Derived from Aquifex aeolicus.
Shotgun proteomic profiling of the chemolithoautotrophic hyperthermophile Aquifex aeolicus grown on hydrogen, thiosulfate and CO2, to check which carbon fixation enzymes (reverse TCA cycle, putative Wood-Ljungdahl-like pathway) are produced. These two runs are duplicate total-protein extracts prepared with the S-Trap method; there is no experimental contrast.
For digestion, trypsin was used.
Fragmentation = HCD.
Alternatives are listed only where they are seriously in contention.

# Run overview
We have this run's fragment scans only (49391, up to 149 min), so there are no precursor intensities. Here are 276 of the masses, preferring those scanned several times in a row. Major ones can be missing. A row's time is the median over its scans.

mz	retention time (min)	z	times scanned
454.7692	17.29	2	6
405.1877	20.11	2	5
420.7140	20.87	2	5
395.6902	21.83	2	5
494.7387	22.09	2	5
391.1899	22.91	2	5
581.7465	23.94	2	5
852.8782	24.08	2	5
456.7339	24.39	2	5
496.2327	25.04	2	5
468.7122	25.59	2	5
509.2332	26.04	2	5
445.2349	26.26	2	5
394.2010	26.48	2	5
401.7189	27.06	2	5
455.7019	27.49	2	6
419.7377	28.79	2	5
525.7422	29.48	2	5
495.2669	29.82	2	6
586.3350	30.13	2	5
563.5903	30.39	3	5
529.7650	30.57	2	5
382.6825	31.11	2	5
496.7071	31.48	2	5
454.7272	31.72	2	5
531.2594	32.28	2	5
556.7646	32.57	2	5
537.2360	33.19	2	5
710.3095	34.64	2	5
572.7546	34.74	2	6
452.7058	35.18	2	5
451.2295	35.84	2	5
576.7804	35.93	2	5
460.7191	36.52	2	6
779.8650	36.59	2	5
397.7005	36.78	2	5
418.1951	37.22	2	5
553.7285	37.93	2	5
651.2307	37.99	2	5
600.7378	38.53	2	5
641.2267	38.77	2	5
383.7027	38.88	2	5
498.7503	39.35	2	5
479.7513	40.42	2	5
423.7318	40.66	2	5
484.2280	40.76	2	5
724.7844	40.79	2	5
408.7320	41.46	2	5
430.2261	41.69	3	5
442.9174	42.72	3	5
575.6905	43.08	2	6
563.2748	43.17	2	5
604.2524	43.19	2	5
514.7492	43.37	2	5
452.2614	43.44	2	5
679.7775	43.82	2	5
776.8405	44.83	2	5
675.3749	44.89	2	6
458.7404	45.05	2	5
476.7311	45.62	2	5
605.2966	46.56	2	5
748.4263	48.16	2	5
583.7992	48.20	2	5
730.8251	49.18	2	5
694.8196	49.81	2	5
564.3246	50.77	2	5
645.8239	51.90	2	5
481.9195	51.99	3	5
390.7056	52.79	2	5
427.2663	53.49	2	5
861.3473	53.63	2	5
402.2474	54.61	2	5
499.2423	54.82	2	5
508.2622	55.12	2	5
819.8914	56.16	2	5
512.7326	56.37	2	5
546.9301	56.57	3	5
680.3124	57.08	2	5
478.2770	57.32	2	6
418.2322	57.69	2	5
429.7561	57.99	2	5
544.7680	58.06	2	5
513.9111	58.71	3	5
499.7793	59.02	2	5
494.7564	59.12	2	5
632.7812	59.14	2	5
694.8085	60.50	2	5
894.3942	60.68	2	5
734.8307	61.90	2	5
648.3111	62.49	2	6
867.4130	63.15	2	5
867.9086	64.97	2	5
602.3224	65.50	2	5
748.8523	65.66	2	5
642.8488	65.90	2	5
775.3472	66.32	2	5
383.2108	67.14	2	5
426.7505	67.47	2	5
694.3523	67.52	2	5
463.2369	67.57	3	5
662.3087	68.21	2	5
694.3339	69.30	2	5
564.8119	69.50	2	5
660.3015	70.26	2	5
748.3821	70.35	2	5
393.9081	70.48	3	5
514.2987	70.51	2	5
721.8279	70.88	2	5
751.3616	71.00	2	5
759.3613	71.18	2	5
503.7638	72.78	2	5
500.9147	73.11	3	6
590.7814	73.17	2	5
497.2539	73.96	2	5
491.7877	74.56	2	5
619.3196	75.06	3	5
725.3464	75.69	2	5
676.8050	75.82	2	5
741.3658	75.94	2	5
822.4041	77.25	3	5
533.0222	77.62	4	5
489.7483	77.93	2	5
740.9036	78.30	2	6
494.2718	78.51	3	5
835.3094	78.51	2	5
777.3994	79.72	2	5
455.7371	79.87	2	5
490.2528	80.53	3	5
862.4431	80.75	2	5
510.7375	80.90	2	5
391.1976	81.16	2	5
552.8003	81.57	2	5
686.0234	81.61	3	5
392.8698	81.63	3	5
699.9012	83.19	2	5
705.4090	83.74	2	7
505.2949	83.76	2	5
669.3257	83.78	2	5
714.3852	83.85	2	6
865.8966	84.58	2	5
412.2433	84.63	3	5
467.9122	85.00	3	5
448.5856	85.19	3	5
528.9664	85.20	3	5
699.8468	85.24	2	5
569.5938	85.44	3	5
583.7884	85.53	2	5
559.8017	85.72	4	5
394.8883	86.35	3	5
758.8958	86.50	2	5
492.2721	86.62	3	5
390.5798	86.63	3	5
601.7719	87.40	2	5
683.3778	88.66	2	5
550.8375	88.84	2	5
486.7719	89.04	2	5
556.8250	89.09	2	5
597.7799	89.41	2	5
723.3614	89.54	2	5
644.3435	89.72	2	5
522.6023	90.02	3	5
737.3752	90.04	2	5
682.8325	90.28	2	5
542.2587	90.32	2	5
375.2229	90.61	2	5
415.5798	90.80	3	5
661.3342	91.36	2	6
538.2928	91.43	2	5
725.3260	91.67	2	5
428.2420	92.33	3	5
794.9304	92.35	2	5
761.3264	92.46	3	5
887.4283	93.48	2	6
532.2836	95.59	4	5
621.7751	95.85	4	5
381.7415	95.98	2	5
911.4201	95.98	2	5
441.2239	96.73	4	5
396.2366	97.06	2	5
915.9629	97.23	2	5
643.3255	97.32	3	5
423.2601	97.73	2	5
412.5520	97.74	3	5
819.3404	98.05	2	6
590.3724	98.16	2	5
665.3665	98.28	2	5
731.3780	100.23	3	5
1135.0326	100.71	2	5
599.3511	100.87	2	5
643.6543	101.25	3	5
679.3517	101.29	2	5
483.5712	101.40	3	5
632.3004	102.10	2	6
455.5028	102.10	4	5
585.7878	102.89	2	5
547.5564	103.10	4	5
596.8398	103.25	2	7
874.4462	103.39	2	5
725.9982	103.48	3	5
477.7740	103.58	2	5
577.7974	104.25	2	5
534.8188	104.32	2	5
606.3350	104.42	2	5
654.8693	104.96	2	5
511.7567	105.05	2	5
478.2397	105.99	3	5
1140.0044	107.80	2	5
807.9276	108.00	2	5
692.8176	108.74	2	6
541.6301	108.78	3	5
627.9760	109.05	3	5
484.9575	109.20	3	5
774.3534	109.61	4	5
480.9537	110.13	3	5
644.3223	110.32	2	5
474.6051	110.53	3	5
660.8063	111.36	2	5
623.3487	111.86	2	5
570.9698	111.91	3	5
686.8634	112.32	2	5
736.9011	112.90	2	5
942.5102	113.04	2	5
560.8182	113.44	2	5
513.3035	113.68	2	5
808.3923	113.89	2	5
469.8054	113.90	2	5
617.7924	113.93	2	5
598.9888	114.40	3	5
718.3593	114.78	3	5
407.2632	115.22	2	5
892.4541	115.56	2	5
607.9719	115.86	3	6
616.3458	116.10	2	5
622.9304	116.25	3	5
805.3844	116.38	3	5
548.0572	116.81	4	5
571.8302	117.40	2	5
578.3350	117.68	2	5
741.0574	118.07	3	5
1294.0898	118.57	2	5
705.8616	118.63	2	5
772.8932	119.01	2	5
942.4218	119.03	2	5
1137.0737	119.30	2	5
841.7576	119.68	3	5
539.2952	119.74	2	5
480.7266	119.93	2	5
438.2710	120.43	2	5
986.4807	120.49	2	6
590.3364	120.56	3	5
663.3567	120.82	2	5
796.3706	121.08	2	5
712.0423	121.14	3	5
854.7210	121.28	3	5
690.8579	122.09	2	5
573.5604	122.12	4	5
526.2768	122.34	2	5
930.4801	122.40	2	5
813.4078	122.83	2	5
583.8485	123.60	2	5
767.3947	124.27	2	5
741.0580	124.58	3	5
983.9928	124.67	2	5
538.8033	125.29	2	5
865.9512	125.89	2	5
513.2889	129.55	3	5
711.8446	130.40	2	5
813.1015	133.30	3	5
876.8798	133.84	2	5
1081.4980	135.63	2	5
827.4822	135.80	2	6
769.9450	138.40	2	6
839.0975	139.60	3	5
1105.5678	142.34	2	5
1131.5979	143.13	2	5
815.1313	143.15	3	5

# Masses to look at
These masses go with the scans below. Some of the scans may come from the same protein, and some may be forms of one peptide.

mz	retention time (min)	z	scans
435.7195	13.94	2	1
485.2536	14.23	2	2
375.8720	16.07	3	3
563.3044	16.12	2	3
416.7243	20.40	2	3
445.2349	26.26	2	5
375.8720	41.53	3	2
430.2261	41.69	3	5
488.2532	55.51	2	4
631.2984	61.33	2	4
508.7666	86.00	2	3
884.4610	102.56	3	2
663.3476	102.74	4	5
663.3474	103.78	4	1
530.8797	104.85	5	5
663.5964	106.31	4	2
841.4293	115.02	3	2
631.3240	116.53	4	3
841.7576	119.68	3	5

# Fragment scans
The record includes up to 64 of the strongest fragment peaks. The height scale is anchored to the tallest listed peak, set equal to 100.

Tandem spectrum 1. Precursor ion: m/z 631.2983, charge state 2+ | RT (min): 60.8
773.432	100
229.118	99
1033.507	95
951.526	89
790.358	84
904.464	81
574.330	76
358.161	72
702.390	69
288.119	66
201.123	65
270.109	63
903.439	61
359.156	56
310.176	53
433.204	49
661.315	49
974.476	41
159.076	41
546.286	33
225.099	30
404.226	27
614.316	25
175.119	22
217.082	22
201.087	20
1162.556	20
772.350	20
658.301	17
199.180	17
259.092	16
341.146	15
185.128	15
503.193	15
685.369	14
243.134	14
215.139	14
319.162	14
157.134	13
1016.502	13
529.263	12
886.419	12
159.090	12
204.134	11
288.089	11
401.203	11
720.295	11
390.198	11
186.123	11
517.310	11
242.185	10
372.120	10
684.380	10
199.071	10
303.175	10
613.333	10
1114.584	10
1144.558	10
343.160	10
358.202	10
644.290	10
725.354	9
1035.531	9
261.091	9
Putative peptide: ASEALEDLKGDN
Probability: 99%
Matched peaks: 159.076 is b2, 270.109 is b3-H2O, 288.119 is b3, 341.146 is b4-H2O, 358.161 is LED internal, 359.156 is b4, 401.203 is SEAL internal, 433.204 is y4, 529.263 is y5-NH3, 546.286 is y5, 644.290 is y6-NH3, 661.315 is y6, 772.350 is y7-H2O, 790.358 is y7, 886.419 is y8-NH3, 903.439 is y8, 974.476 is y9

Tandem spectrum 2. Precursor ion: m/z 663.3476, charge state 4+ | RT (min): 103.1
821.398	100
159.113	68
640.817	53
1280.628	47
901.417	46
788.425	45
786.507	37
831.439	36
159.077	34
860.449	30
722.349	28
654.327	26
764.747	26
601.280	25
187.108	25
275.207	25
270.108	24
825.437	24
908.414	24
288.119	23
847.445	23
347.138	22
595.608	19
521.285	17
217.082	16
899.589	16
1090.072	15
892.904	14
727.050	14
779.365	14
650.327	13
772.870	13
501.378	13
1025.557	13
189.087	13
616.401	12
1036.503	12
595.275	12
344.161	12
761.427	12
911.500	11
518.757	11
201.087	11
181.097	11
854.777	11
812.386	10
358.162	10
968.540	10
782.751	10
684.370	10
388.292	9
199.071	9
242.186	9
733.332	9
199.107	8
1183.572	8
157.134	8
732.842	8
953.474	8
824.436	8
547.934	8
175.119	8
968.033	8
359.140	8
Putative peptide: ASEALEDLKGDNHDQQLGIDIIKK
Probability: 99%
Matched peaks: 159.077 is b2, 270.108 is b3-H2O, 275.207 is y2, 288.119 is b3, 358.162 is LED internal, 388.292 is y3, 501.378 is y4, 601.280 is b6, 616.401 is y5, 727.050 is y19+++, 761.427 is y13++, 764.747 is y20+++, 786.507 is y7, 788.425 is y21+++, 831.439 is y22+++, 847.445 is y15++, 860.449 is y23+++, 899.589 is y8, 911.500 is y16++, 968.033 is y17++, 968.540 is y17++ 13C, 1025.557 is y18++, 1090.072 is y19++

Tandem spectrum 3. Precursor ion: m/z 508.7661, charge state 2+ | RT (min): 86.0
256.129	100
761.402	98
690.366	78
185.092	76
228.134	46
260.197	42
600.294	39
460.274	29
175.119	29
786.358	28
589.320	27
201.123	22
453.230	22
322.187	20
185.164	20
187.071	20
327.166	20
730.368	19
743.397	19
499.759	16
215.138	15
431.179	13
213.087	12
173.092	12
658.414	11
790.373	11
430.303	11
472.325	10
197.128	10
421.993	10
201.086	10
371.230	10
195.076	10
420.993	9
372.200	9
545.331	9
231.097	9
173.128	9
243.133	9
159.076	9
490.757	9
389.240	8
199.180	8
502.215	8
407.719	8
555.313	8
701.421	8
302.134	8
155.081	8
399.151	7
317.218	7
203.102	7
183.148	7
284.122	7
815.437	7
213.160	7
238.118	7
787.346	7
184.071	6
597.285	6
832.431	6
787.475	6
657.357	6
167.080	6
Putative peptide: (+27.99)-VGAATEAELK
Probability: 90%
Matched peaks: 155.081 is AT-H2O internal, 167.080 is b2-H2O, 173.092 is AT internal, 185.092 is b2, 201.086 is EA internal, 203.102 is TE-CO internal, 213.087 is TE-H2O internal, 215.138 is EL-CO internal, 228.134 is a3, 231.097 is TE internal, 238.118 is b3-H2O, 243.133 is EL internal, 256.129 is b3, 260.197 is y2, 284.122 is ATE-H2O internal, 302.134 is ATE internal, 327.166 is b4, 371.230 is y3-H2O, 372.200 is y7-H2O++, 389.240 is y3, 407.719 is y8-H2O++, 431.179 is TEAE internal, 460.274 is y4, 499.759 is precursor-H2O++, 589.320 is y5, 690.366 is y6, 743.397 is y7-H2O, 761.402 is y7

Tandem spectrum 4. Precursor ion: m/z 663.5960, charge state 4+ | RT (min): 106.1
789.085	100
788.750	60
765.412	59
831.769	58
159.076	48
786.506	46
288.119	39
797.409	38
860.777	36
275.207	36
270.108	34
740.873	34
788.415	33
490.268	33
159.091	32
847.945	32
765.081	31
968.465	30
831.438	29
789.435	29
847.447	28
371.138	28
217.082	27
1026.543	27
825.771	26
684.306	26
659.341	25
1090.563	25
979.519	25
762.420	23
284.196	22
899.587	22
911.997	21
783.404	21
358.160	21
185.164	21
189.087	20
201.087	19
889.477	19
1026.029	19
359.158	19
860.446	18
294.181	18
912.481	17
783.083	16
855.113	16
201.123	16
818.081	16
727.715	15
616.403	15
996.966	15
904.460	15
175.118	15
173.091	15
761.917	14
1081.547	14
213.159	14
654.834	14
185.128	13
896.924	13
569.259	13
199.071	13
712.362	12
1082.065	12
Compared with scan 2, the neutral mass is about 0.99 Da heavier. Shared peaks include that scan's b2, b3, y2, y5, y7 and y8. Shifted by that mass, divided by the ion's charge: that scan's y13++ to 761.917, y15++ to 847.945, y16++ to 911.997, y19++ to 1090.563, y20+++ to 765.081.
Putative peptide: ASEALEDLKGDN(+0.98)HDQQLGIDIIKK
Probability: 65%
Alternatives: ASEALEDLKGDNHDQ(+0.98)QLGIDIIKK 10%; ASEALEDLKGDNHDQQ(+0.98)LGIDIIKK 10%
Matched peaks, taking the likeliest candidate: 159.076 is b2, 270.108 is b3-H2O, 275.207 is y2, 284.196 is LGI internal, 288.119 is b3, 358.160 is LED internal, 359.158 is b4, 616.403 is y5, 659.341 is precursor-NH3++++, 761.917 is y13++, 762.420 is y13++ 13C, 765.081 is y20+++, 765.412 is y20+++ 13C, 786.506 is y7, 788.750 is y21+++, 789.085 is y21+++ 13C, 831.769 is y22+++, 847.945 is y15++, 860.777 is y23+++, 899.587 is y8, 911.997 is y16++, 1026.029 is y18++, 1081.547 is y19-H2O++, 1082.065 is y19-NH3++, 1090.563 is y19++

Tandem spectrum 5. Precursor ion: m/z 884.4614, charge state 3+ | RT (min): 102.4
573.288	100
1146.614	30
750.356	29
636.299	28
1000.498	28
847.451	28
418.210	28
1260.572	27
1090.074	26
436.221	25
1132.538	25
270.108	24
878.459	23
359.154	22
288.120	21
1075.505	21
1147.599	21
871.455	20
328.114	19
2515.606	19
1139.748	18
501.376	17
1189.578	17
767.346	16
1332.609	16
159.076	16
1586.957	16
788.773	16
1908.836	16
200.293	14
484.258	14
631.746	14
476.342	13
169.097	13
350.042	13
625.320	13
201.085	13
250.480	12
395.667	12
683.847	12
Putative peptide: ASEALEDLKGDNHDQQLGIDIIKK as its M+1 isotope
Probability: 90%
Matched peaks: 159.076 is b2, 270.108 is b3-H2O, 288.120 is b3, 359.154 is b4, 501.376 is y4, 847.451 is y15++, 878.459 is precursor-NH3+++, 1075.505 is b20++, 1090.074 is y19++, 1146.614 is y20++

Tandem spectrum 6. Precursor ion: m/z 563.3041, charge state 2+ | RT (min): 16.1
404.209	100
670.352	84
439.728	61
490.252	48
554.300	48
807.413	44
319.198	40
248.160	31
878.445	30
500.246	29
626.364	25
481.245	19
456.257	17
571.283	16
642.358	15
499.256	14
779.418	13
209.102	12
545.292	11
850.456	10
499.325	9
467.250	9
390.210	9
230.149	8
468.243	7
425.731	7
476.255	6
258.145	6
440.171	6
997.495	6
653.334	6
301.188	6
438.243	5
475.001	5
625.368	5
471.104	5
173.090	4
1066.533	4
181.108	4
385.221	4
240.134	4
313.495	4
Putative peptide: RVEDAVHATK
Probability: 99%
Matched peaks: 173.090 is AT internal, 181.108 is HA-CO internal, 209.102 is HA internal, 230.149 is y2-H2O, 248.160 is y2, 301.188 is y3-H2O, 319.198 is y3, 385.221 is b3, 404.209 is b7++, 438.243 is y4-H2O, 439.728 is b8++, 456.257 is y4, 476.255 is y9-H2O++, 481.245 is b9-H2O++, 490.252 is b9++, 500.246 is b4, 554.300 is precursor-H2O++, 571.283 is b5, 626.364 is y6, 642.358 is a6, 653.334 is b6-NH3, 670.352 is b6, 779.418 is a7, 807.413 is b7, 850.456 is a8, 878.445 is b8

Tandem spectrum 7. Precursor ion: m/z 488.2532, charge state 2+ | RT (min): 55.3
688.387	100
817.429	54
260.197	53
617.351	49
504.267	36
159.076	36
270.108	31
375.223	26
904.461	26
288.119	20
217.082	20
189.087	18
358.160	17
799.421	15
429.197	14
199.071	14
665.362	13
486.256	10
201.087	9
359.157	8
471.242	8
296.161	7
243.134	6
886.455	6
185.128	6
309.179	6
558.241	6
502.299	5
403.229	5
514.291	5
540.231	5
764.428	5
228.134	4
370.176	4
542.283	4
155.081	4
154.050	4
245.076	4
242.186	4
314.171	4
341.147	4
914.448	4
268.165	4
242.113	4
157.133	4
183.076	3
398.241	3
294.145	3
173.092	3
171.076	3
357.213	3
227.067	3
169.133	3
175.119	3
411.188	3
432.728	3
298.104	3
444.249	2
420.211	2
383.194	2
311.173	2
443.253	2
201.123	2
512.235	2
Relative to scan 1, this peptide measures about 286.09 Da lighter. Recurring here: that scan's b2, b3 and b4. Moved by the same mass: scan 1's y5 to 260.197 (y2 here), y6 to 375.223 (y3 here), y7 to 504.267 (y4 here), y8 to 617.351 (y5 here), y9 to 688.387 (y6 here).
Putative peptide: ASEALEDLK
Probability: 99%
Matched peaks: 157.133 is AL-CO internal, 159.076 is b2, 173.092 is EA-CO internal, 183.076 is EA-H2O internal, 185.128 is AL internal, 189.087 is SE-CO internal, 199.071 is SE-H2O internal, 201.087 is EA internal, 217.082 is SE internal, 227.067 is ED-H2O internal, 242.186 is y2-H2O, 243.134 is LE internal, 245.076 is ED internal, 260.197 is y2, 270.108 is b3-H2O, 288.119 is b3, 296.161 is EAL-H2O internal, 309.179 is y5++, 314.171 is EAL internal, 341.147 is b4-H2O, 357.213 is y3-H2O, 358.160 is LED internal, 359.157 is b4, 375.223 is y3, 429.197 is ALED internal, 471.242 is LEDL internal, 486.256 is y4-H2O, 504.267 is y4, 617.351 is y5, 688.387 is y6, 799.421 is y7-H2O, 817.429 is y7, 886.455 is y8-H2O, 904.461 is y8

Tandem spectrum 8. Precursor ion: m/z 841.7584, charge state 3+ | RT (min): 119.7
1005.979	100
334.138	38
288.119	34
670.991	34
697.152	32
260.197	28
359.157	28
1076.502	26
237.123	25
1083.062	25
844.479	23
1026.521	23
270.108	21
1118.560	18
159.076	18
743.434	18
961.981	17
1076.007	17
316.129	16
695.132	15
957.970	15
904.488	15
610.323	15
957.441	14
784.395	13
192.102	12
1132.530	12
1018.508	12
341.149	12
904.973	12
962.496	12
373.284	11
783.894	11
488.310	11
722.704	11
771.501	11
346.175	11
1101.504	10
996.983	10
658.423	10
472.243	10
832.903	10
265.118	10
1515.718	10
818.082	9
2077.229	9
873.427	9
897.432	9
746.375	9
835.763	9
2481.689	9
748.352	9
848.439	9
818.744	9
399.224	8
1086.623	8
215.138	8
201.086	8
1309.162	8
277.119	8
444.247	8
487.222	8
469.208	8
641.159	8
Putative peptide: ASEALEDLKGDN(+0.98)HDQQLGIDIIK
Probability: 45%
Alternatives: ASEALEDLKGDNHDQQ(+0.98)LGIDIIK 25%; ASEALEDLKGDNHDQ(+0.98)QLGIDIIK 25%
Matched peaks, taking the likeliest candidate: 159.076 is b2, 260.197 is y2, 270.108 is b3-H2O, 288.119 is b3, 341.149 is b4-H2O, 359.157 is b4, 373.284 is y3, 399.224 is LGID internal, 444.247 is a5, 472.243 is b5, 488.310 is y4, 658.423 is y6, 746.375 is y13-H2O++, 771.501 is y7, 783.894 is y14++, 784.395 is y14++ 13C, 818.082 is y22+++, 835.763 is precursor-H2O+++, 904.488 is y16++, 961.981 is y17++, 1026.521 is y18++, 1076.007 is b20++, 1076.502 is b20++ 13C, 1083.062 is y19++, 1118.560 is y20++, 1132.530 is b21++

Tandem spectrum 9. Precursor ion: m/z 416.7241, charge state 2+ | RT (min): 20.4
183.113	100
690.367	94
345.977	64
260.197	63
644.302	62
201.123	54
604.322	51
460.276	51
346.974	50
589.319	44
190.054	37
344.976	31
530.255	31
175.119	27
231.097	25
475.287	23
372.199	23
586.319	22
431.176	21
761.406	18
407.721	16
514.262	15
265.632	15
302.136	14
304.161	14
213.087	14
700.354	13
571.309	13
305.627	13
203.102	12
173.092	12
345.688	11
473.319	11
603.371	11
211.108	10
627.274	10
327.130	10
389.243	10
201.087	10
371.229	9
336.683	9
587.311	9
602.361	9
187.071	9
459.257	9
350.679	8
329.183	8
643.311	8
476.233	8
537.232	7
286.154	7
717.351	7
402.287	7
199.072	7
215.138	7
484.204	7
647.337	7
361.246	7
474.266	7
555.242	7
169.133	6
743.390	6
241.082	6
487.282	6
Relative to scan 3, this peptide measures about 184.08 Da lighter. The peaks in common include scan 3's y2, y3, y4, y5, y6 and y7.
Putative peptide: AATEAELK
Probability: 99%
Matched peaks: 260.197 is y2, 286.154 is y5-H2O++, 302.136 is ATE internal, 336.683 is y6-H2O++, 345.688 is y6++, 371.229 is y3-H2O, 372.199 is y7-H2O++, 389.243 is y3, 407.721 is precursor-H2O++, 431.176 is TEAE internal, 460.276 is y4, 555.242 is b6-H2O, 571.309 is y5-H2O, 589.319 is y5, 690.367 is y6, 743.390 is y7-H2O, 761.406 is y7

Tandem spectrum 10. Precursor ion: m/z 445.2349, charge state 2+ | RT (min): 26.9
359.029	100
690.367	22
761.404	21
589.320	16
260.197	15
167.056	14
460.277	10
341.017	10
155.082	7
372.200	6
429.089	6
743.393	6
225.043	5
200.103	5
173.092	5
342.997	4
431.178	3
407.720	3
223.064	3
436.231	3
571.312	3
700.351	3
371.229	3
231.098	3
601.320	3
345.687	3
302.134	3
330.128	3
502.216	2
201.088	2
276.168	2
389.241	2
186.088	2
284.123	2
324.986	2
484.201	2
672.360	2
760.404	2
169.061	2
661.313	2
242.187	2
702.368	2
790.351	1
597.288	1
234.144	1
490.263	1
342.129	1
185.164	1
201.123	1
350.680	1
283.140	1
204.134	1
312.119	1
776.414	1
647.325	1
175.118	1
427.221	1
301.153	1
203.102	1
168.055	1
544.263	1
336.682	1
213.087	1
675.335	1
Relative to scan 9, the neutral mass is about 57.02 Da heavier. Recurring here: scan 9's y2, y3, y4, y5, y6, y6++ and y7.
Putative peptide: GAATEAELK
Probability: 99%
Matched peaks: 200.103 is b3, 242.187 is y2-H2O, 260.197 is y2, 283.140 is b4-H2O, 284.123 is ATE-H2O internal, 301.153 is b4, 302.134 is ATE internal, 312.119 is EAE-H2O internal, 330.128 is EAE internal, 336.682 is y6-H2O++, 345.687 is y6++, 371.229 is y3-H2O, 372.200 is y7-H2O++, 389.241 is y3, 407.720 is y8-H2O++, 431.178 is TEAE internal, 436.231 is precursor-H2O++, 460.277 is y4, 571.312 is y5-H2O, 589.320 is y5, 672.360 is y6-H2O, 690.367 is y6, 743.393 is y7-H2O, 761.404 is y7

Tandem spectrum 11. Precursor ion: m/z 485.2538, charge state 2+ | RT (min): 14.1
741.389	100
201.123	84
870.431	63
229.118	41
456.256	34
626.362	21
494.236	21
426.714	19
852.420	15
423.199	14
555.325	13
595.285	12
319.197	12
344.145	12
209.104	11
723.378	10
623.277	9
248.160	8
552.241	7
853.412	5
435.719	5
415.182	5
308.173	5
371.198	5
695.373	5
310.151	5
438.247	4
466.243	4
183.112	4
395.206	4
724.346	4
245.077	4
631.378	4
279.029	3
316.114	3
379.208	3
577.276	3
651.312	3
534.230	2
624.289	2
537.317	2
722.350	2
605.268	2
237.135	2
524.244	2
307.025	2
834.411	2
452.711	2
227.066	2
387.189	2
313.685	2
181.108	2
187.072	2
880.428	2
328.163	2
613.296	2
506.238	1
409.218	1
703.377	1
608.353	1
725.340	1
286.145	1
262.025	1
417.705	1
Compared with scan 6, the neutral mass is about 156.10 Da lighter. Recurring here: scan 6's y2, y3, y4 and y6. Shifted by that mass: that scan's b3 to 229.118 (b2 here), b4 to 344.145 (b3 here), b5 to 415.182 (b4 here), b7 to 651.312 (b6 here), b8 to 722.350 (b7 here).
Putative peptide: VEDAVHATK
Probability: 99%
Matched peaks: 181.108 is HA-CO internal, 187.072 is DA internal, 201.123 is a2, 209.104 is HA internal, 227.066 is ED-H2O internal, 229.118 is b2, 237.135 is VH internal, 245.077 is ED internal, 248.160 is y2, 308.173 is AVH internal, 310.151 is HAT internal, 313.685 is y6++, 316.114 is EDA internal, 319.197 is y3, 344.145 is b3, 371.198 is y7++, 379.208 is AVHA internal, 387.189 is a4, 409.218 is VHAT internal, 415.182 is b4, 423.199 is DAVH internal, 426.714 is y8-H2O++, 435.719 is y8++, 438.247 is y4-H2O, 456.256 is y4, 537.317 is y5-H2O, 555.325 is y5, 608.353 is y6-H2O, 626.362 is y6, 651.312 is b6, 722.350 is b7, 723.378 is y7-H2O, 741.389 is y7, 852.420 is y8-H2O, 853.412 is y8-NH3, 870.431 is y8

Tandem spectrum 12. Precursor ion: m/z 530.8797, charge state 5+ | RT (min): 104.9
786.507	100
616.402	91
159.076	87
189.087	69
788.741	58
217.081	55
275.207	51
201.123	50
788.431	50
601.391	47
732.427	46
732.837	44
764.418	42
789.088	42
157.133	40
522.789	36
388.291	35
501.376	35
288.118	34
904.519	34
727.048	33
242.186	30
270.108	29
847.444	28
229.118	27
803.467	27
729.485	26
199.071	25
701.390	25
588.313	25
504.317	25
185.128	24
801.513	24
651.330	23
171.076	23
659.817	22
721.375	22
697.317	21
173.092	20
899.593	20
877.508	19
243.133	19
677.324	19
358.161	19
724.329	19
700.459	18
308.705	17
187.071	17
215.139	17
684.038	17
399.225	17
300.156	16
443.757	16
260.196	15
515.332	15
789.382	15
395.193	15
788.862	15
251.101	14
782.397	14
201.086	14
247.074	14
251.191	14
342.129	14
Same neutral mass as scan 2, in a different charge state, but 2 min later. The peaks in common include that scan's y2, y3, y4, y5, y7, y8, y15++ and y19+++.
Putative peptide: ASEALEDLKGDNHDQQLGIDIIKK
Probability: 99%
Matched peaks: 159.076 is b2, 251.191 is y4++, 270.108 is b3-H2O, 275.207 is y2, 288.118 is b3, 308.705 is y5++, 358.161 is LED internal, 388.291 is y3, 399.225 is LGID internal, 501.376 is y4, 616.402 is y5, 684.038 is y18+++, 727.048 is y19+++, 729.485 is y6, 786.507 is y7, 847.444 is y15++, 899.593 is y8

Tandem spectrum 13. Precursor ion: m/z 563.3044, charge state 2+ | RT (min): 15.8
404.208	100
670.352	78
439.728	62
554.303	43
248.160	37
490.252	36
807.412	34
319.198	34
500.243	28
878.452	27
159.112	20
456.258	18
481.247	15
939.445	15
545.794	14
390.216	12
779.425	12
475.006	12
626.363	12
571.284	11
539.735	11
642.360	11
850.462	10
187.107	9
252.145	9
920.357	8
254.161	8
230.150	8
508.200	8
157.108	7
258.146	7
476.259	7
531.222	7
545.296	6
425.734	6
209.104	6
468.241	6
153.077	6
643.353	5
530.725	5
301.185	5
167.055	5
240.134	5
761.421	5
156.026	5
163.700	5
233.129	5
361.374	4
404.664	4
Same precursor as scan 6 and at about the same time. The peaks in common include that scan's b7++, b8, b8++, b9++, y2, y3, y4 and y6.
Putative peptide: RVEDAVHATK
Probability: 99%
Matched peaks: 209.104 is HA internal, 230.150 is y2-H2O, 248.160 is y2, 301.185 is y3-H2O, 319.198 is y3, 404.208 is b7++, 439.728 is b8++, 456.258 is y4, 481.247 is b9-H2O++, 490.252 is b9++, 500.243 is b4, 554.303 is precursor-H2O++, 571.284 is b5, 626.363 is y6, 642.360 is a6, 670.352 is b6, 807.412 is b7, 878.452 is b8

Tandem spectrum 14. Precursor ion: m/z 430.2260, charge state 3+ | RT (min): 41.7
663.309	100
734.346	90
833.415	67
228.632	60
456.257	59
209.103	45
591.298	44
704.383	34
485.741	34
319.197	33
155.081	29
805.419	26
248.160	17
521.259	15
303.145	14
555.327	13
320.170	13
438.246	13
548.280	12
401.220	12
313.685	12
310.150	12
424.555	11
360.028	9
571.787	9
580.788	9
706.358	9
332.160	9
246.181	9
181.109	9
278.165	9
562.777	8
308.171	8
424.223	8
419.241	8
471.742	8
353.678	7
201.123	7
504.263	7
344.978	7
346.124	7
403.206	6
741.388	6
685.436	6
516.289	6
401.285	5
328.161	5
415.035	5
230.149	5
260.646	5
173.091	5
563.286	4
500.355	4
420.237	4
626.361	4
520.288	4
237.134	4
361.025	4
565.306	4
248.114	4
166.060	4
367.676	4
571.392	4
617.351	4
Against scan 13, this peptide measures about 163.06 Da heavier. Shared peaks include that scan's y2, y3, y4 and y6. Shifted by that mass, divided by the ion's charge: scan 13's b4 to 663.309 (b5 here), b5 to 734.346 (b6 here), b6 to 833.415 (b7 here), b7++ to 485.741 (b8++ here), b8++ to 521.259 (b9++ here).
Putative peptide: YRVEDAVHATK
Probability: 99%
Matched peaks: 155.081 is AT-H2O internal, 173.091 is AT internal, 181.109 is HA-CO internal, 209.103 is HA internal, 228.632 is y4++, 230.149 is y2-H2O, 237.134 is VH internal, 248.160 is y2, 278.165 is y5++, 303.145 is b2-NH3, 308.171 is AVH internal, 310.150 is HAT internal, 313.685 is y6++, 319.197 is y3, 320.170 is b2, 332.160 is b5++, 367.676 is b6++, 419.241 is b3, 424.223 is precursor-H2O+++, 424.555 is precursor-NH3+++, 438.246 is y4-H2O, 456.257 is y4, 485.741 is b8++, 520.288 is a4, 521.259 is b9++, 548.280 is b4, 555.327 is y5, 562.777 is b10-H2O++, 571.787 is b10++, 626.361 is y6, 663.309 is b5, 734.346 is b6, 741.388 is y7, 805.419 is a7, 833.415 is b7

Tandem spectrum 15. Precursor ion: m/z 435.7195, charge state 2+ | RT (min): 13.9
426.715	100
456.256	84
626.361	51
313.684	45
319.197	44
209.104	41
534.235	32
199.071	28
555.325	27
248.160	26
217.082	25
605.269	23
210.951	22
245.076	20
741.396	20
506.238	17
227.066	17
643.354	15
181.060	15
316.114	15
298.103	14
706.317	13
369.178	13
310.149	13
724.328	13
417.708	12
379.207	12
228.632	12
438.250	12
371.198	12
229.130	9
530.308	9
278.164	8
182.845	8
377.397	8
Against scan 11, this peptide measures about 99.07 Da lighter. Shared peaks include scan 11's y2, y3, y4, y5, y6, y6++, y7 and y7++. Shifted by that mass: scan 11's b3 to 245.076 (b2 here), b4 to 316.114 (b3 here).
Putative peptide: EDAVHATK
Probability: 99%
Matched peaks: 209.104 is HA internal, 217.082 is a2, 227.066 is b2-H2O, 228.632 is y4++, 245.076 is b2, 248.160 is y2, 278.164 is y5++, 298.103 is b3-H2O, 310.149 is HAT internal, 313.684 is y6++, 316.114 is b3, 319.197 is y3, 371.198 is y7++, 379.207 is AVHA internal, 426.715 is precursor-H2O++, 438.250 is y4-H2O, 456.256 is y4, 534.235 is b5-H2O, 555.325 is y5, 605.269 is b6-H2O, 626.361 is y6, 706.317 is b7-H2O, 724.328 is b7, 741.396 is y7

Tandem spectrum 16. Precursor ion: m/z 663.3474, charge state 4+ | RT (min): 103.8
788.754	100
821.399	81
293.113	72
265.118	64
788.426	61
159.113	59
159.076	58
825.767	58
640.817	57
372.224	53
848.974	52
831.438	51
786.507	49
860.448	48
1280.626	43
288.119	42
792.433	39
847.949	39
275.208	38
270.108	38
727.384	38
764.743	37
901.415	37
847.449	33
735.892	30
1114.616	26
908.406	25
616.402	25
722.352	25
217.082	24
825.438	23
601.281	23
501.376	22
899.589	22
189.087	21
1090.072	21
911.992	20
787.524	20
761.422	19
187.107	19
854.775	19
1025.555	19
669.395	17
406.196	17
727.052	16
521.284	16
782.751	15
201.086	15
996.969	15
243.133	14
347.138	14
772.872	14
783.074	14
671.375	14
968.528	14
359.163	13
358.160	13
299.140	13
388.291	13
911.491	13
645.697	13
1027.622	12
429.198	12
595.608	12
Same precursor as scan 2. The peaks in common include scan 2's y16++, y18++, y19++, y19+++, y20+++, y21+++, y22+++ and y23+++.
Putative peptide: ASEALEDLKGDNHDQQLGIDIIKK
Probability: 99%
Matched peaks: 159.076 is b2, 270.108 is b3-H2O, 275.208 is y2, 288.119 is b3, 358.160 is LED internal, 388.291 is y3, 429.198 is ALED internal, 501.376 is y4, 601.281 is b6, 616.402 is y5, 645.697 is y17+++, 727.052 is y19+++, 727.384 is y19+++ 13C, 761.422 is y13++, 764.743 is y20+++, 786.507 is y7, 788.426 is y21+++, 788.754 is y21+++ 13C, 831.438 is y22+++, 847.449 is y15++, 847.949 is y15++ 13C, 860.448 is y23+++, 899.589 is y8, 911.491 is y16++, 911.992 is y16++ 13C, 1025.555 is y18++, 1090.072 is y19++

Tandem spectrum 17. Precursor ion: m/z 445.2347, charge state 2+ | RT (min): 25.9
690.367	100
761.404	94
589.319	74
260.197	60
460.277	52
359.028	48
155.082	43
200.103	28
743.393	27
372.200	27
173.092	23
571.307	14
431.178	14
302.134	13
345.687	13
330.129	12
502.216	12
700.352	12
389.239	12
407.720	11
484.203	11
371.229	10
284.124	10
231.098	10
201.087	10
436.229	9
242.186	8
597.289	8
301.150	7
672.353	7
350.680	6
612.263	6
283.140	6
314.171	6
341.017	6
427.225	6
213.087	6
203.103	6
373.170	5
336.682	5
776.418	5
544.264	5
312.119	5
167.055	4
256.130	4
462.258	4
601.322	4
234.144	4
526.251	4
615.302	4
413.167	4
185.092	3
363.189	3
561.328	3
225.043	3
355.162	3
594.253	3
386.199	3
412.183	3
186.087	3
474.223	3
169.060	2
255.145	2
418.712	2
Same precursor as scan 10. Recurring here: that scan's b4, y2, y3, y4, y5, y6, y6++ and y7.
Putative peptide: GAATEAELK
Probability: 99%
Matched peaks: 155.082 is AT-H2O internal, 173.092 is AT internal, 200.103 is b3, 201.087 is EA internal, 203.103 is TE-CO internal, 213.087 is TE-H2O internal, 231.098 is TE internal, 242.186 is y2-H2O, 260.197 is y2, 283.140 is b4-H2O, 284.124 is ATE-H2O internal, 301.150 is b4, 302.134 is ATE internal, 312.119 is EAE-H2O internal, 314.171 is AEL internal, 330.129 is EAE internal, 336.682 is y6-H2O++, 345.687 is y6++, 371.229 is y3-H2O, 372.200 is y7-H2O++, 373.170 is AATE internal, 389.239 is y3, 407.720 is y8-H2O++, 412.183 is b5-H2O, 431.178 is TEAE internal, 436.229 is precursor-H2O++, 460.277 is y4, 571.307 is y5-H2O, 589.319 is y5, 612.263 is b7-H2O, 672.353 is y6-H2O, 690.367 is y6, 743.393 is y7-H2O, 761.404 is y7

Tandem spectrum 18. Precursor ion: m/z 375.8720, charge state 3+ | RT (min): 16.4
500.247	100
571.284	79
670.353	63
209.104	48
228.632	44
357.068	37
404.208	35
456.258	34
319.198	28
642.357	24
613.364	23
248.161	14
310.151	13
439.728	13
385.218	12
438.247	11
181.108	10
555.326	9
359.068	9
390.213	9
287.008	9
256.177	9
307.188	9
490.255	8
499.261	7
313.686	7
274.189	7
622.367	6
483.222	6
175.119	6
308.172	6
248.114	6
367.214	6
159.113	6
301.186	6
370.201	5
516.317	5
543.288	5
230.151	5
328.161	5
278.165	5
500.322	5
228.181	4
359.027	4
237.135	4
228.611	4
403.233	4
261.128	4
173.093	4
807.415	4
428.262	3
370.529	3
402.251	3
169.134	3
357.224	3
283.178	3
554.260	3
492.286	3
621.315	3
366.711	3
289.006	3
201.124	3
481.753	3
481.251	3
The same neutral mass as scan 13, at another charge. Shared peaks include scan 13's b6, b7, b7++, b8++, b9++, y2, y3 and y4.
Putative peptide: RVEDAVHATK
Probability: 99%
Matched peaks: 173.093 is AT internal, 181.108 is HA-CO internal, 209.104 is HA internal, 228.181 is a2, 228.632 is y4++, 230.151 is y2-H2O, 237.135 is VH internal, 248.161 is y2, 256.177 is b2, 278.165 is y5++, 301.186 is y3-H2O, 308.172 is AVH internal, 310.151 is HAT internal, 313.686 is y6++, 319.198 is y3, 357.224 is a3, 370.201 is precursor-NH3+++, 385.218 is b3, 404.208 is b7++, 438.247 is y4-H2O, 439.728 is b8++, 456.258 is y4, 481.251 is b9-H2O++, 481.753 is b9-H2O++ 13C, 483.222 is b4-NH3, 490.255 is b9++, 500.247 is b4, 543.288 is a5, 554.260 is b5-NH3, 555.326 is y5, 571.284 is b5, 642.357 is a6, 670.353 is b6, 807.415 is b7

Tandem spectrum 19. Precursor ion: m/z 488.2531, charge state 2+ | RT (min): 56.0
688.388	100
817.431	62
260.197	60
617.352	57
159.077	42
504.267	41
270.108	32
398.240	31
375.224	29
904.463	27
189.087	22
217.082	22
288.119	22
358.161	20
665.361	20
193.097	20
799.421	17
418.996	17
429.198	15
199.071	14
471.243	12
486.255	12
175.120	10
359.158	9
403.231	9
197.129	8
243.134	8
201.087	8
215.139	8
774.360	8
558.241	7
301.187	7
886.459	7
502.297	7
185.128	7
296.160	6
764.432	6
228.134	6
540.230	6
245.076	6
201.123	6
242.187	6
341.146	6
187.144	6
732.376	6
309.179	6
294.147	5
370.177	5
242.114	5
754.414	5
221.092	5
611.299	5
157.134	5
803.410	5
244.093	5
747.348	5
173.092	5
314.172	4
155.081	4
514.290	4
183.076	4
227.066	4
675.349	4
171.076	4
The same precursor as scan 7. Recurring here: scan 7's y2, y3, y4, y5, y5++, y6, y7 and y8.
Putative peptide: ASEALEDLK
Probability: 99%
Matched peaks: 157.134 is AL-CO internal, 159.077 is b2, 173.092 is EA-CO internal, 183.076 is EA-H2O internal, 185.128 is AL internal, 189.087 is SE-CO internal, 199.071 is SE-H2O internal, 201.087 is EA internal, 215.139 is LE-CO internal, 217.082 is SE internal, 227.066 is ED-H2O internal, 242.187 is y2-H2O, 243.134 is LE internal, 245.076 is ED internal, 260.197 is y2, 270.108 is b3-H2O, 288.119 is b3, 296.160 is EAL-H2O internal, 309.179 is y5++, 314.172 is EAL internal, 341.146 is b4-H2O, 358.161 is LED internal, 359.158 is b4, 375.224 is y3, 429.198 is ALED internal, 471.243 is LEDL internal, 486.255 is y4-H2O, 504.267 is y4, 617.352 is y5, 688.388 is y6, 799.421 is y7-H2O, 817.431 is y7, 886.459 is y8-H2O, 904.463 is y8

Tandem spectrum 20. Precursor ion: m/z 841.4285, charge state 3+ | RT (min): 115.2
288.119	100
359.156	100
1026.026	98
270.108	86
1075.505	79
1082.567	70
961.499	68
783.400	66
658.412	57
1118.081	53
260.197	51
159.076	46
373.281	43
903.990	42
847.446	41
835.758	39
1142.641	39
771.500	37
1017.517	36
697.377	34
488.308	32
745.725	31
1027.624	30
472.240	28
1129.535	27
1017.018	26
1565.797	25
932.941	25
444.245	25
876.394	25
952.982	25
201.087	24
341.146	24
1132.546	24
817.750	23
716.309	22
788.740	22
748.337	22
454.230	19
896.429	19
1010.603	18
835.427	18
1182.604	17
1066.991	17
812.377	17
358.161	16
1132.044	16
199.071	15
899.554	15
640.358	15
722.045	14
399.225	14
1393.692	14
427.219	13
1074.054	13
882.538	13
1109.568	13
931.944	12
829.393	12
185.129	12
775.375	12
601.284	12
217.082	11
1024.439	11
Relative to scan 16, this peptide measures about 128.10 Da lighter. Shared peaks include scan 16's b2, b3 and b6. Shifted by that mass: scan 16's y3 to 260.197 (y2 here), y4 to 373.281 (y3 here), y5 to 488.308 (y4 here), y7 to 658.412 (y6 here), y8 to 771.500 (y7 here).
Putative peptide: ASEALEDLKGDNHDQQLGIDIIK
Probability: 99%
Matched peaks: 159.076 is b2, 185.129 is AL internal, 199.071 is SE-H2O internal, 201.087 is EA internal, 217.082 is SE internal, 260.197 is y2, 270.108 is b3-H2O, 288.119 is b3, 341.146 is b4-H2O, 358.161 is LED internal, 359.156 is b4, 373.281 is y3, 399.225 is LGID internal, 444.245 is a5, 454.230 is b5-H2O, 472.240 is b5, 488.308 is y4, 601.284 is b6, 640.358 is y11++, 658.412 is y6, 697.377 is y12++, 716.309 is b7, 745.725 is y20+++, 748.337 is b14++, 771.500 is y7, 783.400 is y14++, 788.740 is y21+++, 817.750 is y22+++, 829.393 is b8, 835.427 is precursor-H2O+++, 835.758 is precursor-NH3+++, 847.446 is y15++, 876.394 is b16++, 882.538 is y8-NH3, 899.554 is y8, 903.990 is y16++, 932.941 is b17++, 952.982 is y17-NH3++, 961.499 is y17++, 1017.018 is y18-H2O++, 1017.517 is y18-NH3++, 1026.026 is y18++, 1027.624 is y9, 1066.991 is b20-NH3++, 1074.054 is y19-NH3++, 1075.505 is b20++, 1082.567 is y19++, 1109.568 is y20-NH3++, 1118.081 is y20++, 1129.535 is b11, 1132.044 is b21++, 1132.546 is b21++ 13C, 1142.641 is y10, 1182.604 is y21++, 1565.797 is y14

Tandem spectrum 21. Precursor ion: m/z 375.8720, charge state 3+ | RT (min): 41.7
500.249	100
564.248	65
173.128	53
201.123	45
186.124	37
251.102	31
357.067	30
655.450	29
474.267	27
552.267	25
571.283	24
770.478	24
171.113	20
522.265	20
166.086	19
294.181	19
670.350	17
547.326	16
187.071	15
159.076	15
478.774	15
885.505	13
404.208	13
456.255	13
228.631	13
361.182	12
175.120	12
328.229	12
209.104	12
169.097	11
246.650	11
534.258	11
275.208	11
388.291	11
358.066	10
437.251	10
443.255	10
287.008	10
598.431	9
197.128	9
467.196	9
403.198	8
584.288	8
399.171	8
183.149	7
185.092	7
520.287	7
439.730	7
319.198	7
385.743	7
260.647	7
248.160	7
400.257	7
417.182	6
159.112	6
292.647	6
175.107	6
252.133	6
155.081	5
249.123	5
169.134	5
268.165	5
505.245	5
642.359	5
The same precursor as scan 18, but 25 min later. The peaks in common include scan 18's b5, b6, b7++, b8++, y2, y3, y4 and y4++.
Putative peptide: RVEDAVHATK
Probability: 98%
Matched peaks: 228.631 is y4++, 248.160 is y2, 319.198 is y3, 404.208 is b7++, 439.730 is b8++, 456.255 is y4, 500.249 is b4, 571.283 is b5, 642.359 is a6, 670.350 is b6

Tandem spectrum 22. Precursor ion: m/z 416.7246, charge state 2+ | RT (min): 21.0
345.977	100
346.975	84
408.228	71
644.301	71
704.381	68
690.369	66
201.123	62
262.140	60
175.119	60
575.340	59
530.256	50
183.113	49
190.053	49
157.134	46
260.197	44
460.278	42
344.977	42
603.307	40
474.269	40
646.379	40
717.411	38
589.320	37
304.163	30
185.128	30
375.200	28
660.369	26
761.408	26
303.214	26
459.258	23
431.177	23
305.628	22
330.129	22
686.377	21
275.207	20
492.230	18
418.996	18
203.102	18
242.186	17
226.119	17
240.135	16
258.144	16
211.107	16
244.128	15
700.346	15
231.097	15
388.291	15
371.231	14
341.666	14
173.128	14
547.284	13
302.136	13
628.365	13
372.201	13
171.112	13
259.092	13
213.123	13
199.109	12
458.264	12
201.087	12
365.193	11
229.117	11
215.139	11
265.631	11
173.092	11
Same precursor as scan 9. The peaks in common include that scan's y2, y4, y5, y6 and y7.
Putative peptide: AATEAELK
Probability: 90%
Matched peaks: 226.119 is b3-H2O, 242.186 is y2-H2O, 244.128 is b3, 260.197 is y2, 371.231 is y3-H2O, 372.201 is y7-H2O++, 460.278 is y4, 589.320 is y5, 690.369 is y6, 761.408 is y7

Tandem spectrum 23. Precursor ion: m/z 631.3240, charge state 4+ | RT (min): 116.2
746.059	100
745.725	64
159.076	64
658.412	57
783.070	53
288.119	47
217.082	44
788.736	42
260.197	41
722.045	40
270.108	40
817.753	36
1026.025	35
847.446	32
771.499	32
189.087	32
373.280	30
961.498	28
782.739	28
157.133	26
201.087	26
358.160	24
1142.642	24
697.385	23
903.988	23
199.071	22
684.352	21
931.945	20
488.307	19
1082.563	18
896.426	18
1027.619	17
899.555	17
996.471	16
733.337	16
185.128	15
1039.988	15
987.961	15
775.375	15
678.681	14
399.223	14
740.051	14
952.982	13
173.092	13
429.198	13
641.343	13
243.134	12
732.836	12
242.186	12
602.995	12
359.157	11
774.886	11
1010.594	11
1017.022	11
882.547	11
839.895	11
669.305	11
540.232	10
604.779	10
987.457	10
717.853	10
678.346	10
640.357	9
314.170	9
Same neutral mass as scan 20, at another charge. Shared peaks include scan 20's y15++, y16++, y17++, y18++, y19++, y20+++, y21+++ and y22+++.
Putative peptide: ASEALEDLKGDNHDQQLGIDIIK
Probability: 99%
Matched peaks: 157.133 is AL-CO internal, 159.076 is b2, 173.092 is EA-CO internal, 185.128 is AL internal, 189.087 is SE-CO internal, 199.071 is SE-H2O internal, 201.087 is EA internal, 217.082 is SE internal, 242.186 is y2-H2O, 243.134 is LE internal, 260.197 is y2, 270.108 is b3-H2O, 288.119 is b3, 314.170 is EAL internal, 358.160 is LED internal, 359.157 is b4, 373.280 is y3, 399.223 is LGID internal, 429.198 is ALED internal, 488.307 is y4, 602.995 is y16+++, 640.357 is y11++, 641.343 is y17+++, 658.412 is y6, 684.352 is y18+++, 722.045 is y19+++, 745.725 is y20+++, 746.059 is y20+++ 13C, 771.499 is y7, 774.886 is y14-NH3++, 788.736 is y21+++, 817.753 is y22+++, 847.446 is y15++, 899.555 is y8, 903.988 is y16++, 952.982 is y17-NH3++, 961.498 is y17++, 1010.594 is y9-NH3, 1017.022 is y18-H2O++, 1026.025 is y18++, 1027.619 is y9, 1082.563 is y19++, 1142.642 is y10

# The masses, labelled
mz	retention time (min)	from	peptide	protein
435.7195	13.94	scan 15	EDAVHATK	groEL
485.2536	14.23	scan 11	VEDAVHATK	groEL
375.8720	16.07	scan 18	RVEDAVHATK	groEL
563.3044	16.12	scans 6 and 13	RVEDAVHATK	groEL
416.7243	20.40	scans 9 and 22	AATEAELK	groEL
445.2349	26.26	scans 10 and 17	GAATEAELK	groEL
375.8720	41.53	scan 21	RVEDAVHATK	groEL
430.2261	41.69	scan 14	YRVEDAVHATK	groEL
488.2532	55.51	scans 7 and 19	ASEALEDLK	groEL
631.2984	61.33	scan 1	ASEALEDLKGDN	groEL
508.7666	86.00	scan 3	(+27.99)-VGAATEAELK	groEL
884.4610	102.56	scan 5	ASEALEDLKGDNHDQQLGIDIIKK as its M+1 isotope	groEL
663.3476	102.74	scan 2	ASEALEDLKGDNHDQQLGIDIIKK	groEL
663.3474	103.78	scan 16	ASEALEDLKGDNHDQQLGIDIIKK	groEL
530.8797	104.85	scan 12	ASEALEDLKGDNHDQQLGIDIIKK	groEL
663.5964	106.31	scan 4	ASEALEDLKGDN(+0.98)HDQQLGIDIIKK (site uncertain)	groEL
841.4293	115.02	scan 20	ASEALEDLKGDNHDQQLGIDIIK	groEL
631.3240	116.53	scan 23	ASEALEDLKGDNHDQQLGIDIIK	groEL
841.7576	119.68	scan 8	ASEALEDLKGDN(+0.98)HDQQLGIDIIK (site uncertain)	groEL

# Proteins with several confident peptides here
- Scans 1, 2, 3, 4, 5, 6, 7, 8, 9, 10, 11, 12, 13, 14, 15, 16, 17, 18, 19, 20, 21, 22 and 23: 11 peptides of Chaperonin GroEL (groEL, O67943). These scans cover residues 381-390, 394-404 and 422-445 of its 545 residues.